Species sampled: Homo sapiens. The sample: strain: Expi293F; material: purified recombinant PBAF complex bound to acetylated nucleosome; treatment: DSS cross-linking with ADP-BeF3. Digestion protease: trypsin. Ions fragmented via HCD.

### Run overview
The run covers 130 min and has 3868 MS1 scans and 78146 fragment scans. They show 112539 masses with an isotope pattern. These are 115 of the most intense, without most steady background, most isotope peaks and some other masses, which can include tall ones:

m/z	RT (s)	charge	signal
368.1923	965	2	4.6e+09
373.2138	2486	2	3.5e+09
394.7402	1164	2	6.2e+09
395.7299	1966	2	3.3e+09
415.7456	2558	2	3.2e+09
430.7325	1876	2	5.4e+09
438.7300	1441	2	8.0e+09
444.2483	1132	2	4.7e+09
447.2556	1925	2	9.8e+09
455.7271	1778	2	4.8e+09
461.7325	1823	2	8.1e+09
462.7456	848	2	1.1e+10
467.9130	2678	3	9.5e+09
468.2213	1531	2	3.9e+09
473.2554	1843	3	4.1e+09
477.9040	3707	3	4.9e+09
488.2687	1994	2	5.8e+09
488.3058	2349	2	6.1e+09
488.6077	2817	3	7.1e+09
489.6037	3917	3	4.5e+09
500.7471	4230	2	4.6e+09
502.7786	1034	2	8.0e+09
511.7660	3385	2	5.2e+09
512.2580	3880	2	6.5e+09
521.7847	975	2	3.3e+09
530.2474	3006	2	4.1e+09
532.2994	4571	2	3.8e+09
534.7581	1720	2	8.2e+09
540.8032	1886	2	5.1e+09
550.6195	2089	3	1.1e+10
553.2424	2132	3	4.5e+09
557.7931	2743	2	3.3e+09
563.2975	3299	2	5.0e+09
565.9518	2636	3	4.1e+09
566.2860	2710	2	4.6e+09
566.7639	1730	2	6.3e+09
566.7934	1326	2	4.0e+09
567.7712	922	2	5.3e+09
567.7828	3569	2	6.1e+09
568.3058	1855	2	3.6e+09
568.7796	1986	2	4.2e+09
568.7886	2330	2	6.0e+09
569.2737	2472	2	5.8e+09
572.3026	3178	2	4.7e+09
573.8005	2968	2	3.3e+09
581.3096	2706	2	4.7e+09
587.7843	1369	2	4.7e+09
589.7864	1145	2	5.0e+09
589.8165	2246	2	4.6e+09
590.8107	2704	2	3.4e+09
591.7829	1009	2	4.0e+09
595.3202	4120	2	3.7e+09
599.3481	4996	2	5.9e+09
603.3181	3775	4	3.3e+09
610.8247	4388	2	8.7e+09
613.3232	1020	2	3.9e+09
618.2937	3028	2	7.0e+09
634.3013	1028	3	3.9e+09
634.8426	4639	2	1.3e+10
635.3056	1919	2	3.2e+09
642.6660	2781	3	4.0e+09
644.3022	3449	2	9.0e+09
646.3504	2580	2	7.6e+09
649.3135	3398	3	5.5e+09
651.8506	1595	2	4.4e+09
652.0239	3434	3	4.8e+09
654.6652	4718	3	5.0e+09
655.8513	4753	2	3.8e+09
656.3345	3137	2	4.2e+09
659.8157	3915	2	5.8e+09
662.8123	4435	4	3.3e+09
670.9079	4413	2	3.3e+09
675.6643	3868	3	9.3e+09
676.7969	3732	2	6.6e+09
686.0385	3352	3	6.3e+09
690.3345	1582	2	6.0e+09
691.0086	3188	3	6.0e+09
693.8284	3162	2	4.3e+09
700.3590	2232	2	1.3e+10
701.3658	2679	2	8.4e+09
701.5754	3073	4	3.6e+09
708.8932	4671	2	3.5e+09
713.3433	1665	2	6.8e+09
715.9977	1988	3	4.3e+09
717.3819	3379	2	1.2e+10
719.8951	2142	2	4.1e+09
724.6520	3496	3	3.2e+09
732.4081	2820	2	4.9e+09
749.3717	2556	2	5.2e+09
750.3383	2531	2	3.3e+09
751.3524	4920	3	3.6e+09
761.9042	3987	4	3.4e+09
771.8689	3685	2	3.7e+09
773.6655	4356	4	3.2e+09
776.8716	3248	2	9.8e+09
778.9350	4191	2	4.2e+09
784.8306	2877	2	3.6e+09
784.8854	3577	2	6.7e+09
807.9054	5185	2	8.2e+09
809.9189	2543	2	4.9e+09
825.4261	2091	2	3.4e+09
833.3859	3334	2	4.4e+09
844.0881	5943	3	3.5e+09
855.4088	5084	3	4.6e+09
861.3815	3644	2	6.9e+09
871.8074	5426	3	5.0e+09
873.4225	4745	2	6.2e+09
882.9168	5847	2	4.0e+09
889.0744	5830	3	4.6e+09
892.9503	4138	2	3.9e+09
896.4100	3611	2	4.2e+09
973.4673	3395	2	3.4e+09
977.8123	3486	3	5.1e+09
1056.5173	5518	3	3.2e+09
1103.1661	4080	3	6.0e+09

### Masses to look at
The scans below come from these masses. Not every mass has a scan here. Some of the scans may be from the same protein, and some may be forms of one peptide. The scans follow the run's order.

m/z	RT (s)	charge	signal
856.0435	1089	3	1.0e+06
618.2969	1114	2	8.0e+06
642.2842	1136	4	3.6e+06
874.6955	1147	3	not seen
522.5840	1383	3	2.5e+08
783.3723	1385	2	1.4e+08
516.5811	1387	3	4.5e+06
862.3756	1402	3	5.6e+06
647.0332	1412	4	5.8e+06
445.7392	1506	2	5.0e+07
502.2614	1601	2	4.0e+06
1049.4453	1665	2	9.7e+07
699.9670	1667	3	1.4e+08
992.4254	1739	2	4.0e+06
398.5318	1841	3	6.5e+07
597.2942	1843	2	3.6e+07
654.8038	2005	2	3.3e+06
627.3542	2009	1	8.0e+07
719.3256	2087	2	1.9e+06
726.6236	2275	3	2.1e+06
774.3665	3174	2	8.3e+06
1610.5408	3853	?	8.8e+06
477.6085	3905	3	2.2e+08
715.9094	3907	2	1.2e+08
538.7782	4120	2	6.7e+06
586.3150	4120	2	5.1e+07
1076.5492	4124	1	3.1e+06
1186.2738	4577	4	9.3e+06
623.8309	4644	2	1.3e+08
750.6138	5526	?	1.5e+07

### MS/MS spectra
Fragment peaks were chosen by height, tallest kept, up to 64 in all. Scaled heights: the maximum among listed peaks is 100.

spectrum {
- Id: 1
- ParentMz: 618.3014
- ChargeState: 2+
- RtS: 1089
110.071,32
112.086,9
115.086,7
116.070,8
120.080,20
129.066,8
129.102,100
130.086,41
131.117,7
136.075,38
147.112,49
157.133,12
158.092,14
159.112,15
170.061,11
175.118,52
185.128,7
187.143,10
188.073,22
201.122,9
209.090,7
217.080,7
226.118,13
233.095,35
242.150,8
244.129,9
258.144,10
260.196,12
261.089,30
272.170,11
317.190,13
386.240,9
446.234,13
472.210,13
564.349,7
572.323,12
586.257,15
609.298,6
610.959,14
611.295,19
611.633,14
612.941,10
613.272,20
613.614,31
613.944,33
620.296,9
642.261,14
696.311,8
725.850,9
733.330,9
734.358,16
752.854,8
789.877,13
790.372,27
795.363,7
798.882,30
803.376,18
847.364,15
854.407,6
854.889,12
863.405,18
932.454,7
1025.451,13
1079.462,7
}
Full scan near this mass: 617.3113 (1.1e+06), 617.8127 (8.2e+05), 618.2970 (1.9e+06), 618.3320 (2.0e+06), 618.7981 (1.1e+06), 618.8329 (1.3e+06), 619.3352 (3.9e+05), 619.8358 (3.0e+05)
Annotation:
147.112: y1 +K
472.210: b4
586.257: b5 +N
733.330: b6 +F
847.364: b7 +N
129.102: y1-H2O
130.086: y1-NH3
258.144: y2-H2O
609.298: precursor-H2O++
112.086: Imm-R-NH3
120.080: Imm-F
Candidate: RAEDNFNLEK
Posterior probability: 0.99
Source protein: Protein polybromo-1 (PBRM1, Q86U86)

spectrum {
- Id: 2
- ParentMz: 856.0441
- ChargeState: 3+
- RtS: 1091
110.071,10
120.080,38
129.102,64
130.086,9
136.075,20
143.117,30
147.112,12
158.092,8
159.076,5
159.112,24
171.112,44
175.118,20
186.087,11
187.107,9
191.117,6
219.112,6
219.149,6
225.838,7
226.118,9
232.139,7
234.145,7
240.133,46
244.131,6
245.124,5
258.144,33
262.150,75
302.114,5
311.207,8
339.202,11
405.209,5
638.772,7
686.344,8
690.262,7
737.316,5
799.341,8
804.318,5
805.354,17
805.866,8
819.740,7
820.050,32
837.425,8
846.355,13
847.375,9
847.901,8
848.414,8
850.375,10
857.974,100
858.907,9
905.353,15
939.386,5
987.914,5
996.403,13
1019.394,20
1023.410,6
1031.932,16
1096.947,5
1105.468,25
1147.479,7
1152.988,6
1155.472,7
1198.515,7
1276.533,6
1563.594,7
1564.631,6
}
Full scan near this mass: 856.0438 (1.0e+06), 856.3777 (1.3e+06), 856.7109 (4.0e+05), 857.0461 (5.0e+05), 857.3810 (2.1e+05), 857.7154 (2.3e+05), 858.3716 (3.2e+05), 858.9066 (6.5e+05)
Annotation:
175.118: y1 +R
262.150: y2 +S
804.318: y7
905.353: y8 +T
1019.394: y9 +N
1147.479: y10 +K
1276.533: y11 +E
638.772: y11++
1563.594: y14 +GDD
846.355: y15++ +K
939.386: y17++ +AD
996.403: y18++ +N
1031.932: y19++ +A
1105.468: y20++ +F
1198.515: y22++ +SV
799.341: y22+++
171.112: b2 +VA
258.144: b3 +S
1152.988: b22++
158.092: y1-NH3
245.124: y2-NH3
690.262: y6-NH3
1023.410: y19-NH3++
1096.947: y20-NH3++
240.133: b3-H2O
339.202: b4-H2O
143.117: a2
850.375: precursor-NH3+++
159.076: internal-AS
159.112: internal-SV-CO
186.087: internal-AN
187.107: internal-SV
191.117: internal-FA-CO
219.112: internal-FA
405.209: internal-ASVF
120.080: Imm-F
Candidate: VASVFANADKGDDEKNTD[Dehydrated]NSEDSR
Posterior probability: 0.50
Other possibilities: VASVFANADKGDDEKNTDNSED[Dehydrated]SR [0.15]; VASVFANADKGDDEKNTDNS[Dehydrated]EDSR [0.10]; VASVFANADKGDDEKNT[Dehydrated]DNSEDSR [0.10]
Source protein: Protein polybromo-1 (PBRM1, Q86U86)

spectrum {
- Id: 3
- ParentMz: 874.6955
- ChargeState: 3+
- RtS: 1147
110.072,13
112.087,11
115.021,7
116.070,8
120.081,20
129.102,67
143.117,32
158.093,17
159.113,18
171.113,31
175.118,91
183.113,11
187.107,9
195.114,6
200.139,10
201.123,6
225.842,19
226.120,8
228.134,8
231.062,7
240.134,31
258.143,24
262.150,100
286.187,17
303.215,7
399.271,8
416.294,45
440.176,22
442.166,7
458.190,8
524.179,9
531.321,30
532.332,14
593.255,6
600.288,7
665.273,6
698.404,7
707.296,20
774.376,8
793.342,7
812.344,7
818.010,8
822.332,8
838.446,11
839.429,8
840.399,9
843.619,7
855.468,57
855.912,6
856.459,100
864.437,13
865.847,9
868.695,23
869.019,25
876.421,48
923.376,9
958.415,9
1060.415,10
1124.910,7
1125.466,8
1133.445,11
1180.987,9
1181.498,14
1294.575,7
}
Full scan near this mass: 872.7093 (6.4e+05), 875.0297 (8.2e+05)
Annotation:
175.118: y1 +R
262.150: y2 +S
593.255: y5 +SED
707.296: y6 +N
822.332: y7 +D
923.376: y8 +T
1294.575: y11 +EKN
1133.445: y20++
171.113: b2 +VA
258.143: b3 +S
793.342: b15++
958.415: b18++ +NTD
1180.987: b22++
158.093: y1-NH3
1124.910: y20-NH3++
240.134: b3-H2O
143.117: a2
868.695: precursor-H2O+++
869.019: precursor-NH3+++
159.113: internal-SV-CO
187.107: internal-SV
231.062: internal-DD
112.087: Imm-R-NH3
120.081: Imm-F
1181.498: b22++ iso1
Candidate: VASVFANADKGDDEKNTDNSEDSR, carrying a calcium ion in place of two protons (+37.947 Da) at an undetermined site
Posterior probability: 0.40
Source protein: Protein polybromo-1 (PBRM1, Q86U86), if the peptide is right

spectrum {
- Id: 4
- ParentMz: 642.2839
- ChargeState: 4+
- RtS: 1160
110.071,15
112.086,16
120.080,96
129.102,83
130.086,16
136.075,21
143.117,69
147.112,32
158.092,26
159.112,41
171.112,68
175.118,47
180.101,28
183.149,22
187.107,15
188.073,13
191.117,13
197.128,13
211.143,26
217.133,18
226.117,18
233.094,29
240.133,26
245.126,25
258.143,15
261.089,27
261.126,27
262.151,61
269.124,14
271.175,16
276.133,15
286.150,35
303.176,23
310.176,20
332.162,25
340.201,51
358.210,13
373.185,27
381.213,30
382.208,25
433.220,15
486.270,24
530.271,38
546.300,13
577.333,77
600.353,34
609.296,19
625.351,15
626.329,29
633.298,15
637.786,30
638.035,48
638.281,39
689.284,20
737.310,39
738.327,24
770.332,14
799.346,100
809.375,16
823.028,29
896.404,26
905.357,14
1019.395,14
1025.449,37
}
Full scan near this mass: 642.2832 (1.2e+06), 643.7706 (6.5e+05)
Annotation:
175.118: y1 +R
262.151: y2 +S
689.284: y6
905.357: y8 +TD
1019.395: y9 +N
737.310: y20+++
770.332: y21+++ +V
799.346: y22+++ +S
823.028: y23+++ +A
171.112: b2 +VA
258.143: b3 +S
158.092: y1-NH3
245.126: y2-NH3
240.133: b3-H2O
486.270: b5-H2O
143.117: a2
637.786: precursor-H2O++++
638.035: precursor-NH3++++
112.086: Imm-R-NH3
120.080: Imm-F
638.281: precursor-NH3++++ iso1
Candidate: VASVFANADKGDDEKNTDNSED[Dehydrated]SR
Posterior probability: 0.15
Other possibilities: VASVFANADKGDDEKNTDNS[Dehydrated]EDSR [0.10]; VASVFANADKGDDEKNTDNSE[Dehydrated]DSR [0.05]
Source protein: Protein polybromo-1 (PBRM1, Q86U86), if the peptide is right

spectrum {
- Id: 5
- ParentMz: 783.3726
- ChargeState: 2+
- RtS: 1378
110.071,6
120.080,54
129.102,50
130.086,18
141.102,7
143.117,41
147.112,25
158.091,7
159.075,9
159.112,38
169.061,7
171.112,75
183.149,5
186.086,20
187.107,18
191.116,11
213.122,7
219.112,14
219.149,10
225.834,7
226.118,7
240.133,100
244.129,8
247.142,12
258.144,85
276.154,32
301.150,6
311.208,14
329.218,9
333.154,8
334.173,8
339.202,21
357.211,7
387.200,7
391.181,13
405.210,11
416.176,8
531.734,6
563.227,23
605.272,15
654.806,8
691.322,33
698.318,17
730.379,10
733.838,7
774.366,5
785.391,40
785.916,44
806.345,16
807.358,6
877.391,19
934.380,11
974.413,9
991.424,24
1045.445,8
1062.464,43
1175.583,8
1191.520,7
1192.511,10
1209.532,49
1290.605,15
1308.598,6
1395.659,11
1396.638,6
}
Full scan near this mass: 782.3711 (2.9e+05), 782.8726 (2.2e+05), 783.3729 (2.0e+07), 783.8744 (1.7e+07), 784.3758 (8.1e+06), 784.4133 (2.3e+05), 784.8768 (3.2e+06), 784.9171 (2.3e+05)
Annotation:
147.112: y1 +K
276.154: y2 +E
391.181: y3 +D
563.227: y5 +GD
691.322: y6 +K
806.345: y7 +D
877.391: y8 +A
991.424: y9 +N
1062.464: y10 +A
531.734: y10++
1209.532: y11 +F
605.272: y11++
1308.598: y12 +V
654.806: y12++
698.318: y13++ +S
733.838: y14++ +A
171.112: b2 +VA
258.144: b3 +S
357.211: b4 +V
129.102: y1-H2O
130.086: y1-NH3
1045.445: y10-NH3
1191.520: y11-H2O
1192.511: y11-NH3
240.133: b3-H2O
339.202: b4-H2O
143.117: a2
329.218: a4
774.366: precursor-H2O++
158.091: internal-AN-CO
159.075: internal-AS
159.112: internal-SV-CO
186.086: internal-AN
187.107: internal-SV
191.116: internal-FA-CO
219.112: internal-FA
219.149: internal-VF-CO
244.129: internal-DK
247.142: internal-VF
301.150: internal-DKG
333.154: internal-FAN
334.173: internal-SVF
405.210: internal-ASVF
416.176: internal-DKGD
120.080: Imm-F
Candidate: VASVFANADKGDDEK
Posterior probability: 0.99
Source protein: Protein polybromo-1 (PBRM1, Q86U86)

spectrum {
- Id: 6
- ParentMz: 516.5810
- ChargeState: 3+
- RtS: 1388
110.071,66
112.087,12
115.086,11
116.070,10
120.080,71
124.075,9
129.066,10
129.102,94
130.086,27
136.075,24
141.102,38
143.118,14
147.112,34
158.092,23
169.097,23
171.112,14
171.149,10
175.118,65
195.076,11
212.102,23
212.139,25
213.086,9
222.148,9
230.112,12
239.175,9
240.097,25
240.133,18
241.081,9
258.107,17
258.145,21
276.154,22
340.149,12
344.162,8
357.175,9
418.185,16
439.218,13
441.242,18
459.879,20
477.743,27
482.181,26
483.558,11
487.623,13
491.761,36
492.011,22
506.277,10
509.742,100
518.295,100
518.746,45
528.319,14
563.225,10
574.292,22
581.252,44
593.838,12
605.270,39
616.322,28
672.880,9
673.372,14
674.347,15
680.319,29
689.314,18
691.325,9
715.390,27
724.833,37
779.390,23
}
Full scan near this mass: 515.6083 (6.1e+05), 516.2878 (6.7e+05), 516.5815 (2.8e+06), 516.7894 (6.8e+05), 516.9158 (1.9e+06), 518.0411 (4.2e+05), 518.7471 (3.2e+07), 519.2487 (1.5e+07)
Relative to scan 5, this peptide measures about 18.01 Da lighter. Recurring here: that scan's b2, y1, y2, y5, y6 and y11++. Shifted by that mass, divided by the ion's charge: scan 5's b3 to 240.133, y13++ to 689.314, y14++ to 724.833.
Annotation:
147.112: y1 +K
276.154: y2 +E
563.225: y5 +GDD
691.325: y6 +K
605.270: y11++
689.314: y13++ +S[Dehydrated]V
459.879: y13+++
724.833: y14++ +A
483.558: y14+++
171.112: b2 +VA
240.133: b3 +S[Dehydrated]
129.102: y1-H2O
130.086: y1-NH3
258.145: y2-H2O
143.118: a2
212.139: a3
120.080: Imm-F
Candidate: VAS[Dehydrated]VFANADKGDDEK
Posterior probability: 0.85
Source protein: Protein polybromo-1 (PBRM1, Q86U86)

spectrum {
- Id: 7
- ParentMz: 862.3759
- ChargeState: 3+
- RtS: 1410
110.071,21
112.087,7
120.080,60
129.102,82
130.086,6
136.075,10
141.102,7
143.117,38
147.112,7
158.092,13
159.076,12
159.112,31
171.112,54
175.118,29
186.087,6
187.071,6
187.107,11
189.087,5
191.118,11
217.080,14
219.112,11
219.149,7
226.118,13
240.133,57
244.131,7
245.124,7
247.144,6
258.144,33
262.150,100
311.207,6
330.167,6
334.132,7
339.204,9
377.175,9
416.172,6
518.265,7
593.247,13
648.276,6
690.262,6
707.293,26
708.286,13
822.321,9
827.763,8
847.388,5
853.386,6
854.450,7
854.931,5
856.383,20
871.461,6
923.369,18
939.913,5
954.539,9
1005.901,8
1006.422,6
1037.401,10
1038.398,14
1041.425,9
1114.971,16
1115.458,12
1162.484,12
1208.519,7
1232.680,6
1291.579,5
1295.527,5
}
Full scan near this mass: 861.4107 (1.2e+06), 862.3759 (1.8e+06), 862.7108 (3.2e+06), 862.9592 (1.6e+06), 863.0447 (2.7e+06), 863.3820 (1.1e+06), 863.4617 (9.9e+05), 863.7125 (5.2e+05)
Against scan 5, the neutral mass is about 1019.38 Da heavier. Shared peaks include scan 5's b2 and b3. Shifted by that mass, divided by the ion's charge: scan 5's y2 to 1295.527 (y11 here), y10++ to 1041.425 (y19++ here), y11++ to 1114.971 (y20++ here).
Annotation:
175.118: y1 +R
262.150: y2 +S
377.175: y3 +D
593.247: y5 +SE
707.293: y6 +N
822.321: y7 +D
923.369: y8 +T
1038.398: y9 +N[Deamidated]
1295.527: y11 +EK
648.276: y11++
1005.901: y18++
1041.425: y19++ +A
1114.971: y20++ +F
171.112: b2 +VA
258.144: b3 +S
939.913: b18++
1162.484: b22++
158.092: y1-NH3
245.124: y2-NH3
690.262: y6-NH3
240.133: b3-H2O
339.204: b4-H2O
143.117: a2
856.383: precursor-H2O+++
159.076: internal-AS
159.112: internal-SV-CO
186.087: internal-AN
187.071: internal-AD
187.107: internal-SV
189.087: internal-N[Deamidated]T-CO
191.118: internal-FA-CO
217.080: internal-N[Deamidated]T
219.112: internal-FA
219.149: internal-VF-CO
247.144: internal-VF
112.087: Imm-R-NH3
120.080: Imm-F
Candidate: VASVFANADKGDDEKN[Deamidated]TDNSEDSR
Posterior probability: 0.95
Source protein: Protein polybromo-1 (PBRM1, Q86U86)

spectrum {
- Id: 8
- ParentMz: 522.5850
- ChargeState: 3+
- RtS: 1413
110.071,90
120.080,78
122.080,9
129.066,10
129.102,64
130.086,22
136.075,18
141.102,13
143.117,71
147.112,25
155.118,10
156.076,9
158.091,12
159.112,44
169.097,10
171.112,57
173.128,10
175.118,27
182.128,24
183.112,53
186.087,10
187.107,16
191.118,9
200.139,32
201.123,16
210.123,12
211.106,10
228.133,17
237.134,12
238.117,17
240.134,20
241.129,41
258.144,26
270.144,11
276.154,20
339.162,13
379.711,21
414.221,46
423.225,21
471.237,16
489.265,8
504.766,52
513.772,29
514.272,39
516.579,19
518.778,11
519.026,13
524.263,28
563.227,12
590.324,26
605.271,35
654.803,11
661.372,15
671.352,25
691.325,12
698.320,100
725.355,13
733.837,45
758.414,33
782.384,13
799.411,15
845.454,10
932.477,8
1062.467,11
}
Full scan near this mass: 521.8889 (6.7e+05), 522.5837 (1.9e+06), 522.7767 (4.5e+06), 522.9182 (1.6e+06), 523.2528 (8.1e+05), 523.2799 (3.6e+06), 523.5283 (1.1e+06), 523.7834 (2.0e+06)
The same neutral mass as scan 5, in a different charge state. Recurring here: scan 5's y2, y5, y6, y10, y11++, y12++, y13++ and y14++.
Annotation:
147.112: y1 +K
276.154: y2 +E
563.227: y5 +GDD
691.325: y6 +K
1062.467: y10
605.271: y11++ +F
654.803: y12++ +V
698.320: y13++ +S
733.837: y14++ +A
171.112: b2 +VA
258.144: b3 +S
129.102: y1-H2O
130.086: y1-NH3
240.134: b3-H2O
671.352: b7-H2O
143.117: a2
516.579: precursor-H2O+++
120.080: Imm-F
Candidate: VASVFANADKGDDEK
Posterior probability: 0.99
Source protein: Protein polybromo-1 (PBRM1, Q86U86)

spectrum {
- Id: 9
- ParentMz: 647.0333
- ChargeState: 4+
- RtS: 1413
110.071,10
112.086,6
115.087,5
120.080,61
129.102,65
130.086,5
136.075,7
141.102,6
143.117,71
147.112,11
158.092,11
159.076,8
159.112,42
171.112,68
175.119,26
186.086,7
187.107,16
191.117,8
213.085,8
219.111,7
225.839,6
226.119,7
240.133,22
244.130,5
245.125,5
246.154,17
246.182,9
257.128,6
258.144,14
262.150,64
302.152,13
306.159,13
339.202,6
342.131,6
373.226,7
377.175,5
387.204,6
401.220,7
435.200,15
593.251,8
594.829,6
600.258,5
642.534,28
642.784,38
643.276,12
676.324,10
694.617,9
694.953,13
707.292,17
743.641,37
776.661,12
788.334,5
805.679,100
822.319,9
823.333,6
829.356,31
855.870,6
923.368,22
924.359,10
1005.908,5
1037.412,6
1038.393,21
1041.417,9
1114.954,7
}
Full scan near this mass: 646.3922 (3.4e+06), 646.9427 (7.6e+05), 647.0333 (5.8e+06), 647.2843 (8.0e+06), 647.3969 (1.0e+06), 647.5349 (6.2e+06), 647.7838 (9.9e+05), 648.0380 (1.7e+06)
The same neutral mass as scan 7, at another charge and at about the same time. Shared peaks include scan 7's y5, y6, y7, y8, y9, y18++, y19++ and y20++.
Annotation:
175.119: y1 +R
262.150: y2 +S
377.175: y3 +D
593.251: y5 +SE
707.292: y6 +N
822.319: y7 +D
923.368: y8 +T
1038.393: y9 +N[Deamidated]
1005.908: y18++
1041.417: y19++ +A
694.617: y19+++
1114.954: y20++ +F
743.641: y20+++
776.661: y21+++ +V
805.679: y22+++ +S
829.356: y23+++ +A
171.112: b2 +VA
258.144: b3 +S
158.092: y1-NH3
245.125: y2-NH3
240.133: b3-H2O
339.202: b4-H2O
143.117: a2
642.534: precursor-H2O++++
642.784: precursor-NH3++++
159.076: internal-AS
159.112: internal-SV-CO
186.086: internal-AN
187.107: internal-SV
191.117: internal-FA-CO
219.111: internal-FA
244.130: internal-DK
112.086: Imm-R-NH3
120.080: Imm-F
694.953: y19+++ iso1
Candidate: VASVFANADKGDDEKN[Deamidated]TDNSEDSR
Posterior probability: 0.75
Other possibilities: VASVFAN[Deamidated]ADKGDDEKNTDNSEDSR [0.20]
Source protein: Protein polybromo-1 (PBRM1, Q86U86)

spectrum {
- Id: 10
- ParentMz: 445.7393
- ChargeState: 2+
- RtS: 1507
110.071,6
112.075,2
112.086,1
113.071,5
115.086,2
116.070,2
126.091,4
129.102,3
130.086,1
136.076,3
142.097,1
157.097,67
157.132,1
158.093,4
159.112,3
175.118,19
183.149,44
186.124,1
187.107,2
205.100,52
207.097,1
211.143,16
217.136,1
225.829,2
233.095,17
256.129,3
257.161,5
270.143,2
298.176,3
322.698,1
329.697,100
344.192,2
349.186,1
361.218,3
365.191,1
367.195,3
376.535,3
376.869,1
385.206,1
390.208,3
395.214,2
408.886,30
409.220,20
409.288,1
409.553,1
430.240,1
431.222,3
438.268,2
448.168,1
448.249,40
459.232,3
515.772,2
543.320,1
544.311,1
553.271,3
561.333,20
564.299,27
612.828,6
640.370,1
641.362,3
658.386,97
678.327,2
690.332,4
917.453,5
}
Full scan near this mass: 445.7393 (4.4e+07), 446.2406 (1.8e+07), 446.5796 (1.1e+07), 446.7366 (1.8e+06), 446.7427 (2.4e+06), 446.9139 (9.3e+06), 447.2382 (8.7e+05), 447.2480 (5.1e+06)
Annotation:
175.118: y1 +R
361.218: y3 +SV
448.249: y4 +S
561.333: y5 +I
658.386: y6 +P
329.697: y6++
395.214: y7++ +M
233.095: b2 +TM
158.093: y1-NH3
257.161: y2-NH3
344.192: y3-NH3
430.240: y4-H2O
431.222: y4-NH3
543.320: y5-H2O
544.311: y5-NH3
640.370: y6-H2O
641.362: y6-NH3
205.100: a2
159.112: internal-SV-CO
183.149: internal-PI-CO
187.107: internal-SV
211.143: internal-PI
298.176: internal-PIS
385.206: internal-PISS
112.086: Imm-R-NH3
Candidate: TMPISSVR
Posterior probability: 0.99
Source protein: Protein polybromo-1 (PBRM1, Q86U86)

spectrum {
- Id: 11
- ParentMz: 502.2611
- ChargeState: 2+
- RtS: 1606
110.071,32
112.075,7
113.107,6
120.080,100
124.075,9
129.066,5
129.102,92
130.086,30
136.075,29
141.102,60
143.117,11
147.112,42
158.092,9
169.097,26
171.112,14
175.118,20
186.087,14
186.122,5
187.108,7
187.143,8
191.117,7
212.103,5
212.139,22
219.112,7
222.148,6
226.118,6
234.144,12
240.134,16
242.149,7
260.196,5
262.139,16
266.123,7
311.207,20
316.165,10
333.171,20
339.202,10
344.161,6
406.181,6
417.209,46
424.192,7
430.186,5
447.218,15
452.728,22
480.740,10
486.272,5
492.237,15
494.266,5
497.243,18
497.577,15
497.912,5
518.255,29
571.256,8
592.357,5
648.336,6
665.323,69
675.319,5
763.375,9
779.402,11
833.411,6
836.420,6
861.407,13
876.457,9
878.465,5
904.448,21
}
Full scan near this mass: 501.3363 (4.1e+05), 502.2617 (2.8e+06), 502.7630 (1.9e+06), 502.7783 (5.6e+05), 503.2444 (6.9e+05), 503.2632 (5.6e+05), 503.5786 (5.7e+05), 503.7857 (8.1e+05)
Against scan 6, the neutral mass is about 544.21 Da lighter. Shared peaks include that scan's b2, b3 and y1. Shifted by that mass, divided by the ion's charge: scan 6's y13++ to 417.209 (y8++ here), y14++ to 452.728 (y9++ here).
Annotation:
147.112: y1 +K
262.139: y2 +D
447.218: y4 +NA
518.255: y5 +A
665.323: y6 +F
833.411: y8 +S[Dehydrated]V
417.209: y8++
904.448: y9 +A
452.728: y9++
171.112: b2 +VA
240.134: b3 +S[Dehydrated]
339.202: b4 +V
486.272: b5 +F
129.102: y1-H2O
130.086: y1-NH3
143.117: a2
212.139: a3
311.207: a4
141.102: internal-S[Dehydrated]V-CO
158.092: internal-AN-CO
169.097: internal-S[Dehydrated]V
186.087: internal-AN
191.117: internal-FA-CO
219.112: internal-FA
316.165: internal-S[Dehydrated]VF
120.080: Imm-F
Candidate: VAS[Dehydrated]VFANADK
Posterior probability: 0.85
Source protein: Protein polybromo-1 (PBRM1, Q86U86)

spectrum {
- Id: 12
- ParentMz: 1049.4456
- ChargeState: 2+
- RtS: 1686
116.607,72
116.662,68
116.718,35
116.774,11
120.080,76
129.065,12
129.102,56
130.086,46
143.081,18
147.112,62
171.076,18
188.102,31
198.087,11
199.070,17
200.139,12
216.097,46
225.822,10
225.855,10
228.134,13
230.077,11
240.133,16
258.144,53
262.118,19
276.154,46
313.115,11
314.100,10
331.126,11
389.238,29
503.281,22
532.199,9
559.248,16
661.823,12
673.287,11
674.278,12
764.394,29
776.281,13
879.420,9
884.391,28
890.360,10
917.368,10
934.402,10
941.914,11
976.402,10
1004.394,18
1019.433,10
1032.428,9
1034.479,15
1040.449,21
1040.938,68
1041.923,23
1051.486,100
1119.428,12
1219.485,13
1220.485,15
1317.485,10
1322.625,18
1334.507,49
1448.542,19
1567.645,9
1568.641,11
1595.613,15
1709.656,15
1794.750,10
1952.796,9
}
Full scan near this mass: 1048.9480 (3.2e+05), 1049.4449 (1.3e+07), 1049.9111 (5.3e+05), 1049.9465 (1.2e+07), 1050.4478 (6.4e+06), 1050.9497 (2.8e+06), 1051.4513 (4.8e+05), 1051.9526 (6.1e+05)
Compared with scan 1, the neutral mass is about 862.29 Da heavier. Recurring here: scan 1's y1. Moved by the same mass: scan 1's b4 to 1334.507 (b12 here), b5 to 1448.542 (b13 here), b6 to 1595.613 (b14 here), b7 to 1709.656 (b15 here).
Annotation:
147.112: y1 +K
276.154: y2 +E
389.238: y3 +L
503.281: y4 +N
764.394: y6 +NF
879.420: y7 +D
1322.625: y11
661.823: y11++
884.391: y15++
941.914: y16++ +D
216.097: b2 +NT
331.126: b3 +D
532.199: b5 +NS
776.281: b7 +ED
1219.485: b11
1334.507: b12 +D
1448.542: b13 +N
1595.613: b14 +F
1709.656: b15 +N
976.402: b17++ +LE
129.102: y1-H2O
130.086: y1-NH3
258.144: y2-H2O
198.087: b2-H2O
199.070: b2-NH3
313.115: b3-H2O
314.100: b3-NH3
1317.485: b12-NH3
188.102: a2
1040.449: precursor-H2O++
1040.938: precursor-NH3++
200.139: internal-NL-CO
228.134: internal-NL
230.077: internal-DN
262.118: internal-NF
120.080: Imm-F
1220.485: b11 iso1
Candidate: NTDNSEDSRAEDNFNLEK
Posterior probability: 0.99
Source protein: Protein polybromo-1 (PBRM1, Q86U86)

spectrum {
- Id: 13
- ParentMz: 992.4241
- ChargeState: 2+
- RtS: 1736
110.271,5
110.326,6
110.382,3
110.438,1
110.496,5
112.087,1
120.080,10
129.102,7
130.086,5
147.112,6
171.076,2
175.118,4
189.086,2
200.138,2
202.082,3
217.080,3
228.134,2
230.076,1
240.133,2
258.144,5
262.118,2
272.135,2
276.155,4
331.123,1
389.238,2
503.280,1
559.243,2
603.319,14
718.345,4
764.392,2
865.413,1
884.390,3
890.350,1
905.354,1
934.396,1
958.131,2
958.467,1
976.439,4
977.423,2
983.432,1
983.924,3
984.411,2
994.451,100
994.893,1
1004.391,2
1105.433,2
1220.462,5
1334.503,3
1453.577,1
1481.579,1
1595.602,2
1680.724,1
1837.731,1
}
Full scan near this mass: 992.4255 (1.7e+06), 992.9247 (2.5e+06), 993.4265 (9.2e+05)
Compared with scan 12, this peptide measures about 114.04 Da lighter. Recurring here: that scan's y1, y2, y3, y4, y6 and y15++. Shifted by that mass: scan 12's b3 to 217.080 (b2 here), b11 to 1105.433 (b10 here), b12 to 1220.462 (b11 here), b13 to 1334.503 (b12 here), b14 to 1481.579 (b13 here).
Annotation:
147.112: y1 +K
276.155: y2 +E
389.238: y3 +L
503.280: y4 +N
764.392: y6 +NF
884.390: y15++
217.080: b2 +TD
331.123: b3 +N
905.354: b8
1105.433: b10 +AE
1220.462: b11 +D
1334.503: b12 +N
1481.579: b13 +F
1595.602: b14 +N
1837.731: b16 +LE
129.102: y1-H2O
130.086: y1-NH3
258.144: y2-H2O
189.086: a2
1453.577: a13
112.087: Imm-R-NH3
120.080: Imm-F
Candidate: TDNSEDSRAEDNFNLEK
Posterior probability: 0.99
Source protein: Protein polybromo-1 (PBRM1, Q86U86)

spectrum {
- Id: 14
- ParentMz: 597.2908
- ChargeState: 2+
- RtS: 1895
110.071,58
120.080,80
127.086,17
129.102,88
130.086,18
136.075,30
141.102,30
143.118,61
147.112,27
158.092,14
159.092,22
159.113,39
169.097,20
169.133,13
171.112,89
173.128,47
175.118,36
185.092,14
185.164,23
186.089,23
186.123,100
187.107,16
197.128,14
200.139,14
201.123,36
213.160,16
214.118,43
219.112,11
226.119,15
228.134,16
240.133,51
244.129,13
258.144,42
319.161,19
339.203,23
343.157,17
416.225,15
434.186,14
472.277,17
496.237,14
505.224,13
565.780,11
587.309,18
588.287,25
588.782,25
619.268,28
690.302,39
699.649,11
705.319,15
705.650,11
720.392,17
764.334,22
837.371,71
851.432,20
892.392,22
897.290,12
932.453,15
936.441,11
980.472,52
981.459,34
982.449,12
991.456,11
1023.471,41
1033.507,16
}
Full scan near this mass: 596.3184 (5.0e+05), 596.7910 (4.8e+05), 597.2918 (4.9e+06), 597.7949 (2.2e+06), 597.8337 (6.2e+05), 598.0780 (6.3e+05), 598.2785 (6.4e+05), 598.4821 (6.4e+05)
Against scan 5, this peptide measures about 372.16 Da lighter. The peaks in common include scan 5's b2 and b3. Shifted by that mass: that scan's y6 to 319.161 (y3 here), y7 to 434.186 (y4 here), y8 to 505.224 (y5 here), y9 to 619.268 (y6 here), y10 to 690.302 (y7 here).
Annotation:
319.161: y3 +KGD
434.186: y4 +D
505.224: y5 +A
619.268: y6 +N
690.302: y7 +A
837.371: y8 +F
936.441: y9 +V
1023.471: y10 +S
171.112: b2 +VA
258.144: b3 +S
240.133: b3-H2O
339.203: b4-H2O
143.118: a2
588.287: precursor-H2O++
588.782: precursor-NH3++
120.080: Imm-F
Candidate: VASVFANADKGD
Posterior probability: 0.99
Source protein: Protein polybromo-1 (PBRM1, Q86U86)

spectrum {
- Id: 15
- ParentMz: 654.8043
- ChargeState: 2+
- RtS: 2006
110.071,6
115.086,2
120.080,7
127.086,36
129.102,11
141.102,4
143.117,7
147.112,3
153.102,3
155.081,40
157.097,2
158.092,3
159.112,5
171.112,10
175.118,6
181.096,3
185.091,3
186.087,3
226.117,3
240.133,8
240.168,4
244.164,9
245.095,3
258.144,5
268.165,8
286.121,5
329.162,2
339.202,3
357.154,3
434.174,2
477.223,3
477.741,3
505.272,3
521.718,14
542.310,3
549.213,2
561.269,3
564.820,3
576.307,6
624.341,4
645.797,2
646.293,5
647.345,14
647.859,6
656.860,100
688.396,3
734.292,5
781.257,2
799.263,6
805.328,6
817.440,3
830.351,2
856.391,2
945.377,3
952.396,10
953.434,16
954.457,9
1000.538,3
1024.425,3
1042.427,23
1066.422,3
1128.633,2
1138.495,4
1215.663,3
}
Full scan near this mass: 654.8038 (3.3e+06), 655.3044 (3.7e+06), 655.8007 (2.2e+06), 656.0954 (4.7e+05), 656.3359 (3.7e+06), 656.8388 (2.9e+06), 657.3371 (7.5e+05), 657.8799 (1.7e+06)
Relative to scan 14, the neutral mass is about 115.03 Da heavier. Shared peaks include that scan's b2 and b3. Moved by the same mass: scan 14's y4 to 549.213 (y5 here), y6 to 734.292 (y7 here), y7 to 805.328 (y8 here), y8 to 952.396 (y9 here), y10 to 1138.495 (y11 here).
Annotation:
549.213: y5
734.292: y7 +NA
805.328: y8 +A
952.396: y9 +F
1138.495: y11 +SV
171.112: b2 +VA
258.144: b3 +S
153.102: b2-H2O
240.133: b3-H2O
339.202: b4-H2O
143.117: a2
645.797: precursor-H2O++
646.293: precursor-NH3++
120.080: Imm-F
Candidate: VASVFANADKGDD
Posterior probability: 0.90
Source protein: Protein polybromo-1 (PBRM1, Q86U86)

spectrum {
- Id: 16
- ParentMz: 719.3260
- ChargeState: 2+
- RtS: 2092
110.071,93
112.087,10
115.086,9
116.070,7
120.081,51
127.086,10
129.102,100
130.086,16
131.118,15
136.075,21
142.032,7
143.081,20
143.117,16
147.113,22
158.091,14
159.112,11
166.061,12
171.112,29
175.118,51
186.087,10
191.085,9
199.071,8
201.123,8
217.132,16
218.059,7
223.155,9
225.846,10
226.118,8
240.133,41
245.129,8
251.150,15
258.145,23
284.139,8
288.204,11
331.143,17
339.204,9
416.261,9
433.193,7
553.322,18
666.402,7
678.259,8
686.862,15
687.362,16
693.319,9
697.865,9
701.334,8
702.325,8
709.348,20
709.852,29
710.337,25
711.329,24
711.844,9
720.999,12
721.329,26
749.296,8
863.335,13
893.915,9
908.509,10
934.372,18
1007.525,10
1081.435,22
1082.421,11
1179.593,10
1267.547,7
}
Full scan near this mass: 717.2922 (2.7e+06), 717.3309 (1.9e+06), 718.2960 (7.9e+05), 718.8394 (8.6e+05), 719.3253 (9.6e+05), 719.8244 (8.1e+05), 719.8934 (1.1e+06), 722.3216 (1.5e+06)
Relative to scan 5, the neutral mass is about 128.09 Da lighter. The peaks in common include scan 5's b2 and b3. Shifted by that mass: scan 5's y7 to 678.259 (y6 here), y8 to 749.296 (y7 here), y9 to 863.335 (y8 here), y10 to 934.372 (y9 here), y11 to 1081.435 (y10 here).
Annotation:
678.259: y6
749.296: y7 +A
863.335: y8 +N
934.372: y9 +A
1081.435: y10 +F
1267.547: y12 +SV
171.112: b2 +VA
258.145: b3 +S
240.133: b3-H2O
339.204: b4-H2O
143.117: a2
120.081: Imm-F
Candidate: VASVFANADKGDDE
Posterior probability: 0.99
Source protein: Protein polybromo-1 (PBRM1, Q86U86)

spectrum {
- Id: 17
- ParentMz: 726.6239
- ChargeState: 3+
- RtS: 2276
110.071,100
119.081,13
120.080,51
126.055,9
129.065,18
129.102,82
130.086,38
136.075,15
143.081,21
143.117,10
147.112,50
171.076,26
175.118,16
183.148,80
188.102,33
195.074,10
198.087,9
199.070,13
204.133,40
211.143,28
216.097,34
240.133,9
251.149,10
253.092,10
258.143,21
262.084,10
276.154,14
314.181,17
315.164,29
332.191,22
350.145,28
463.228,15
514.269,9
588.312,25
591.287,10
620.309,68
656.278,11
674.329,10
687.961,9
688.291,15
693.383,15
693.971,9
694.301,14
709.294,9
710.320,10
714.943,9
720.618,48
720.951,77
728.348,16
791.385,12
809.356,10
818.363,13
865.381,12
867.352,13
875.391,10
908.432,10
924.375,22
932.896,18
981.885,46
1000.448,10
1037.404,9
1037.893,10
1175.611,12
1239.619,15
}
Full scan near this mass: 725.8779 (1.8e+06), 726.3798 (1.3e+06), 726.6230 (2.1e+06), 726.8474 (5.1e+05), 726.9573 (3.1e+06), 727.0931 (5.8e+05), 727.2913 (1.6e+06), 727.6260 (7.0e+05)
Annotation:
147.112: y1 +K
276.154: y2 +E
867.352: y14++
924.375: y15++ +N
981.885: y16++ +D
216.097: b2 +NT
129.102: y1-H2O
130.086: y1-NH3
258.143: y2-H2O
710.320: y12-H3PO4++
818.363: y14-H3PO4++
875.391: y15-H3PO4++
932.896: y16-H3PO4++
198.087: b2-H2O
199.070: b2-NH3
188.102: a2
693.971: precursor-H3PO4+++
720.618: precursor-H2O+++
720.951: precursor-NH3+++
120.080: Imm-F
694.301: precursor-H3PO4+++ iso1
Candidate: NTDNSEDS[Phospho]RAEDNFNLEK
Posterior probability: 0.45
Other possibilities: NTDNS[Phospho]EDSRAEDNFNLEK [0.15]
Source protein: Protein polybromo-1 (PBRM1, Q86U86), if the peptide is right

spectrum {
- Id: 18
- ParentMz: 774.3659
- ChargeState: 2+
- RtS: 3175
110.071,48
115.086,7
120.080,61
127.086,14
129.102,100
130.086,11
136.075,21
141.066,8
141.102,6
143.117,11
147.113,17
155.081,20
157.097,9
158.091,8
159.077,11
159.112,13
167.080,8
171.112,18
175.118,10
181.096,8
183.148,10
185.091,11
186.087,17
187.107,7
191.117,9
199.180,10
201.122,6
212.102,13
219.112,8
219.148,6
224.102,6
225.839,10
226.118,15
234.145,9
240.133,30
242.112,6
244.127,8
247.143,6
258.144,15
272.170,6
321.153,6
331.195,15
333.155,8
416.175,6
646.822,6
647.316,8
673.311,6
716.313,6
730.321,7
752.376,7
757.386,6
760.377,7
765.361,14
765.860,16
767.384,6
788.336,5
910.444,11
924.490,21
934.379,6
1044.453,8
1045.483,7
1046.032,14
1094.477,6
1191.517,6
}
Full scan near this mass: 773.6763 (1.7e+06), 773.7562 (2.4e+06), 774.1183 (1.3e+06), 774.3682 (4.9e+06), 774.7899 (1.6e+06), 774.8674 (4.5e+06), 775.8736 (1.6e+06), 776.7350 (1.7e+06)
Annotation:
147.113: y1 +K
673.311: y6
788.336: y7 +D
1044.453: y10 +ANA
1191.517: y11 +F
171.112: b2 +VA
258.144: b3 +S
129.102: y1-H2O
130.086: y1-NH3
716.313: y14-NH3++
240.133: b3-H2O
143.117: a2
765.361: precursor-H2O++
765.860: precursor-NH3++
333.155: internal-FAN
416.175: internal-DKGD
120.080: Imm-F
Candidate: VASVFANADKGDDE[Dehydrated]K
Posterior probability: 0.45
Other possibilities: VASVFANADKGD[Dehydrated]DEK [0.20]; VASVFANADKGDD[Dehydrated]EK [0.20]
Source protein: Protein polybromo-1 (PBRM1, Q86U86)

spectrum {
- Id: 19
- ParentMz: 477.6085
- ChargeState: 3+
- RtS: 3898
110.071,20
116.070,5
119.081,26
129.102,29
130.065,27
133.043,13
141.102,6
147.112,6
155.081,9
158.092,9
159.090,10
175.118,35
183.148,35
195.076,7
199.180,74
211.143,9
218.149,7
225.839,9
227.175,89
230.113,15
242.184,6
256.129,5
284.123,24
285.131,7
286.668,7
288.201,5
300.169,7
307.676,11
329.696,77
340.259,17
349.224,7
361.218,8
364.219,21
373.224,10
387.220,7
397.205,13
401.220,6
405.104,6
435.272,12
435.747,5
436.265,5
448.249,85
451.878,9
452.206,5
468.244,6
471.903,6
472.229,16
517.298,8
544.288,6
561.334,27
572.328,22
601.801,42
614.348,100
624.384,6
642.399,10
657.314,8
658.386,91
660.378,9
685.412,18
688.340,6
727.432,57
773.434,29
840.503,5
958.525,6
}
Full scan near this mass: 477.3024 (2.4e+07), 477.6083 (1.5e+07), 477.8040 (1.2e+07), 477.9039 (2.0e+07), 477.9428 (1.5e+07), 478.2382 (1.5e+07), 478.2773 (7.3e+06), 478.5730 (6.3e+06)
Against scan 10, this peptide measures about 540.34 Da heavier. Recurring here: scan 10's y1, y3, y4, y5, y6 and y6++. Moved by the same mass: that scan's b2 to 773.434 (b6 here).
Annotation:
175.118: y1 +R
361.218: y3 +SV
448.249: y4 +S
561.334: y5 +I
658.386: y6 +P
329.696: y6++
242.184: b2 +IK
642.399: b5 +LWT
773.434: b6 +M
387.220: b6++
435.747: b7++ +P
158.092: y1-NH3
624.384: b5-H2O
401.220: internal-LWT
159.090: Imm-W
Candidate: IKLWTMPISSVR
Posterior probability: 0.99
Source protein: Protein polybromo-1 (PBRM1, Q86U86)
Probably mixed in: TQDEC[Carbamidomethyl]ILHFLR (3+), giving b2 230.113, y2 288.201, y3 435.272, y4 572.328, y5 685.412, y7 958.525

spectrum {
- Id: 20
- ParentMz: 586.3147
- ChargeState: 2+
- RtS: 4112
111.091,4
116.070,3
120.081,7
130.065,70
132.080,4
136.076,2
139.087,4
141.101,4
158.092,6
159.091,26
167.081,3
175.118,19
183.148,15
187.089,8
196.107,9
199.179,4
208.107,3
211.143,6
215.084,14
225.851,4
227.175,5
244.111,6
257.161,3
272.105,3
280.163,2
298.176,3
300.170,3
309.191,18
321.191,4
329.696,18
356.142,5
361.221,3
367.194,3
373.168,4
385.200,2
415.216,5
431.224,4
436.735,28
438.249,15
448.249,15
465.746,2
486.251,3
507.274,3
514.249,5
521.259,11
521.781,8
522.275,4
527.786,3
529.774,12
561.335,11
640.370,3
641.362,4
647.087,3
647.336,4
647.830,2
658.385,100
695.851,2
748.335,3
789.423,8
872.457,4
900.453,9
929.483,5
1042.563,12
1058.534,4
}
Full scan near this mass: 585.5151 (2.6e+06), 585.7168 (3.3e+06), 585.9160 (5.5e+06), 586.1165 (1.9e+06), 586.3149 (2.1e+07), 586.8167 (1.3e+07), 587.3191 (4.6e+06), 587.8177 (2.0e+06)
Relative to scan 19, the neutral mass is about 259.19 Da lighter. Shared peaks include scan 19's y1, y3, y4, y5, y6 and y6++. Moved by the same mass: that scan's b6 to 514.249 (b4 here).
Annotation:
175.118: y1 +R
361.221: y3 +SV
448.249: y4 +S
561.335: y5 +I
658.385: y6 +P
329.696: y6++
789.423: y7 +M
872.457: y8 +T[Dehydrated]
436.735: y8++
1058.534: y9 +W
529.774: y9++
300.170: b2 +LW
514.249: b4 +T[Dehydrated]M
158.092: y1-NH3
257.161: y2-NH3
431.224: y4-NH3
640.370: y6-H2O
641.362: y6-NH3
521.259: y9-NH3++
486.251: a4
183.148: internal-PI-CO
187.089: internal-T[Dehydrated]M-CO
211.143: internal-PI
215.084: internal-T[Dehydrated]M
280.163: internal-PIS-H2O
298.176: internal-PIS
159.091: Imm-W
Candidate: LWT[Dehydrated]MPISSVR
Posterior probability: 0.90
Source protein: Protein polybromo-1 (PBRM1, Q86U86)

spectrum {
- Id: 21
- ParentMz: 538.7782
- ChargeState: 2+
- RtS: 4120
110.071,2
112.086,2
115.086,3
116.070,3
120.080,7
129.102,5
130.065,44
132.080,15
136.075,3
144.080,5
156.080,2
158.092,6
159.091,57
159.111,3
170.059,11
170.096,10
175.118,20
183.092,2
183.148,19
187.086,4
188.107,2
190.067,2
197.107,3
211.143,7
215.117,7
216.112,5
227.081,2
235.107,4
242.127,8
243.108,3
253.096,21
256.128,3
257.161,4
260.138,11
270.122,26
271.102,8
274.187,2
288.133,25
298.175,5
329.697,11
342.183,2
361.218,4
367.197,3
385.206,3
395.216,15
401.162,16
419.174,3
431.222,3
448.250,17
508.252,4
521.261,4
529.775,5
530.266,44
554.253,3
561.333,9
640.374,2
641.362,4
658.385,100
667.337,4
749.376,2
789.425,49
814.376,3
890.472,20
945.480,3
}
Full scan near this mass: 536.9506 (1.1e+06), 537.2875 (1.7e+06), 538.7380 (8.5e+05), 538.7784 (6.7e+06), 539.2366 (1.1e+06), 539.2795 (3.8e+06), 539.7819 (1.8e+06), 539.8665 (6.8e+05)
Relative to scan 10, the neutral mass is about 186.08 Da heavier. The peaks in common include that scan's y1, y3, y4, y5, y6, y6++ and y7++. Moved by the same mass: that scan's b2 to 419.174 (b3 here).
Annotation:
175.118: y1 +R
274.187: y2 +V
361.218: y3 +S
448.250: y4 +S
561.333: y5 +I
658.385: y6 +P
329.697: y6++
789.425: y7 +M
395.216: y7++
890.472: y8 +T
288.133: b2 +WT
419.174: b3 +M
158.092: y1-NH3
257.161: y2-NH3
431.222: y4-NH3
216.112: y4-NH3++
640.374: y6-H2O
641.362: y6-NH3
270.122: b2-H2O
401.162: b3-H2O
260.138: a2
529.775: precursor-H2O++
530.266: precursor-NH3++
183.148: internal-PI-CO
211.143: internal-PI
298.175: internal-PIS
342.183: internal-MPI
385.206: internal-PISS
112.086: Imm-R-NH3
159.091: Imm-W
Candidate: WTMPISSVR
Posterior probability: 0.99
Source protein: Protein polybromo-1 (PBRM1, Q86U86)

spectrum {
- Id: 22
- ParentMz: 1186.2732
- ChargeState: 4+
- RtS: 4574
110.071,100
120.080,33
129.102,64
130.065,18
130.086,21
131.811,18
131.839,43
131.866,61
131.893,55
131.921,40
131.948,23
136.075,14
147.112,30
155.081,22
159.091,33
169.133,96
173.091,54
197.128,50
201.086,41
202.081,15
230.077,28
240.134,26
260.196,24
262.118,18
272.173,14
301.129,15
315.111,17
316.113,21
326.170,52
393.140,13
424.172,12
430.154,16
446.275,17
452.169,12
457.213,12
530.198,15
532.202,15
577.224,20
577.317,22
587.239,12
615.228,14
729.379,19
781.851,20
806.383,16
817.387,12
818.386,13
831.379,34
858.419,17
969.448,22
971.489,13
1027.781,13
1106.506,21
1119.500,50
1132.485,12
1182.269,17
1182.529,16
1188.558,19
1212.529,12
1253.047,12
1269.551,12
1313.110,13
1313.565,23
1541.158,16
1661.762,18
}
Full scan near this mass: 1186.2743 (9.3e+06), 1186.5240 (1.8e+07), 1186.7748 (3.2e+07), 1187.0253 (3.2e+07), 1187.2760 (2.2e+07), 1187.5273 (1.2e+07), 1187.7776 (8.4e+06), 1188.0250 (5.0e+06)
Annotation:
147.112: y1 +K
260.196: y2 +L
446.275: y3 +W
577.317: y4 +M
806.383: y6 +ND
969.448: y7 +Y
1106.506: y8 +H
1119.500: y17++
1212.529: y19++ +GE
1269.551: y20++ +N
1541.158: y25++
1027.781: y25+++
201.086: b2 +AE
316.113: b3 +D
430.154: b4 +N
577.224: b5 +F
781.851: b13++
1661.762: b14 +V
831.379: b14++
1253.047: b22++
1132.485: b29+++
129.102: y1-H2O
130.086: y1-NH3
173.091: a2
155.081: internal-PG
169.133: internal-VP-CO
197.128: internal-VP
202.081: internal-SN
230.077: internal-DN
262.118: internal-NF
301.129: internal-HY
315.111: internal-PGC[Carbamidomethyl]
326.170: internal-PVE
393.140: internal-YND
452.169: internal-PGC[Carbamidomethyl]H
457.213: internal-PVEM
530.198: internal-HYND
110.071: Imm-H
120.080: Imm-F
136.075: Imm-Y
159.091: Imm-W
Candidate: AEDNFNLEKEKEDVPVEMSNGEPGC[Carbamidomethyl]HYFEQLHYNDMWLK
Posterior probability: 0.99
Source protein: Protein polybromo-1 (PBRM1, Q86U86)

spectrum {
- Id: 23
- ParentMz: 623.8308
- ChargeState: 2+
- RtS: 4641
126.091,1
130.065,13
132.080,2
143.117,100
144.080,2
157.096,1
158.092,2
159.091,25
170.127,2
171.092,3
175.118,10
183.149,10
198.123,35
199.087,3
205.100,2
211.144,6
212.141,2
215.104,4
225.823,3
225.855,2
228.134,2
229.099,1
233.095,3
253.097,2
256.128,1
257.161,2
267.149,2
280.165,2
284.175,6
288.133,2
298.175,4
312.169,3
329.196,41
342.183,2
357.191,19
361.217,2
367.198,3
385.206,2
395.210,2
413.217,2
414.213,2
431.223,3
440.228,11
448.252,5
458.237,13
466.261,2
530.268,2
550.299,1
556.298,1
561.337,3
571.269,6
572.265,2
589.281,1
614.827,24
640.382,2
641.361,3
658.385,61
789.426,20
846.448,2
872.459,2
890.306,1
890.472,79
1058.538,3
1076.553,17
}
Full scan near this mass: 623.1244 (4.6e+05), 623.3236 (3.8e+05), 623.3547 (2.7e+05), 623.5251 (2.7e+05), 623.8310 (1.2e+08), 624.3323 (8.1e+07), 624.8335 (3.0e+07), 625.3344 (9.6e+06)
Relative to scan 20, the neutral mass is about 75.03 Da heavier. Recurring here: scan 20's y1, y3, y4, y5, y6 and y7. Moved by the same mass: scan 20's b4 to 589.281.
Annotation:
175.118: y1 +R
361.217: y3 +SV
448.252: y4 +S
561.337: y5 +I
658.385: y6 +P
789.426: y7 +M
890.472: y8 +T
1076.553: y9 +W
357.191: b2 +[Carbamidomethyl]-LW
458.237: b3 +T
589.281: b4 +M
158.092: y1-NH3
257.161: y2-NH3
431.223: y4-NH3
640.382: y6-H2O
641.361: y6-NH3
872.459: y8-H2O
1058.538: y9-H2O
530.268: y9-NH3++
440.228: b3-H2O
571.269: b4-H2O
143.117: a1
329.196: a2
614.827: precursor-H2O++
183.149: internal-PI-CO
205.100: internal-TM-CO
211.144: internal-PI
229.099: internal-MP
233.095: internal-TM
280.165: internal-PIS-H2O
288.133: internal-WT
298.175: internal-PIS
342.183: internal-MPI
385.206: internal-PISS
159.091: Imm-W
Candidate: [Carbamidomethyl]-LWTMPISSVR
Posterior probability: 0.85
Source protein: Protein polybromo-1 (PBRM1, Q86U86)

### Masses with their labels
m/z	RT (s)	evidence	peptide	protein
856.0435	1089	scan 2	VASVFANADKGDDEKNTD[Dehydrated]NSEDSR (site uncertain)	PBRM1
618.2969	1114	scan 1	RAEDNFNLEK	PBRM1
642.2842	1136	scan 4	VASVFANADKGDDEKNTDNSED[Dehydrated]SR (only a guess)	PBRM1, if the peptide is right
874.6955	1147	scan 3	VASVFANADKGDDEKNTDNSEDSR and a calcium ion in place of two protons (+37.947 Da), position not fixed by the fragments (only a guess)	PBRM1, if the peptide is right
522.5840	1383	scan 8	VASVFANADKGDDEK	PBRM1
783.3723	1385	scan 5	VASVFANADKGDDEK	PBRM1
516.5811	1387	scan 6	VAS[Dehydrated]VFANADKGDDEK	PBRM1
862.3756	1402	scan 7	VASVFANADKGDDEKN[Deamidated]TDNSEDSR	PBRM1
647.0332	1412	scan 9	VASVFANADKGDDEKN[Deamidated]TDNSEDSR (site uncertain)	PBRM1
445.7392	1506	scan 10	TMPISSVR	PBRM1
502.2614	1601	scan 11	VAS[Dehydrated]VFANADK	PBRM1
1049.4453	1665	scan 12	NTDNSEDSRAEDNFNLEK	PBRM1
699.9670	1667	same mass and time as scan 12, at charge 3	NTDNSEDSRAEDNFNLEK	PBRM1
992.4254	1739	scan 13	TDNSEDSRAEDNFNLEK	PBRM1
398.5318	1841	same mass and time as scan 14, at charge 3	VASVFANADKGD	PBRM1
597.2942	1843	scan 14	VASVFANADKGD	PBRM1
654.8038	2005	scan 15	VASVFANADKGDD	PBRM1
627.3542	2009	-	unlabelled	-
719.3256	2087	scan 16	VASVFANADKGDDE	PBRM1
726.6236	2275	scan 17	NTDNSEDS[Phospho]RAEDNFNLEK (only a guess)	PBRM1, if the peptide is right
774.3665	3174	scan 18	VASVFANADKGDDE[Dehydrated]K (site uncertain)	PBRM1
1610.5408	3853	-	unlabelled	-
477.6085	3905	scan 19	IKLWTMPISSVR	PBRM1
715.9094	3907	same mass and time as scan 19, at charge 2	IKLWTMPISSVR	PBRM1
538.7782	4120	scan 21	WTMPISSVR	PBRM1
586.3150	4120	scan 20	LWT[Dehydrated]MPISSVR	PBRM1
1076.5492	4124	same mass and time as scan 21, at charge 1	WTMPISSVR	PBRM1
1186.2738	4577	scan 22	AEDNFNLEKEKEDVPVEMSNGEPGC[Carbamidomethyl]HYFEQLHYNDMWLK	PBRM1
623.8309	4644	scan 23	[Carbamidomethyl]-LWTMPISSVR	PBRM1
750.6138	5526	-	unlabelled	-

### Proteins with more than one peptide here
- Scans 1, 2, 5, 6, 7, 8, 9, 10, 11, 12, 13, 14, 15, 16, 18, 19, 20, 21, 22 and 23: 14 peptides of Protein polybromo-1 (PBRM1, Q86U86). These scans cover residues 1073-1084 and 1097-1159 of its 1689 residues. Scans 3, 4 and 17 may belong here too.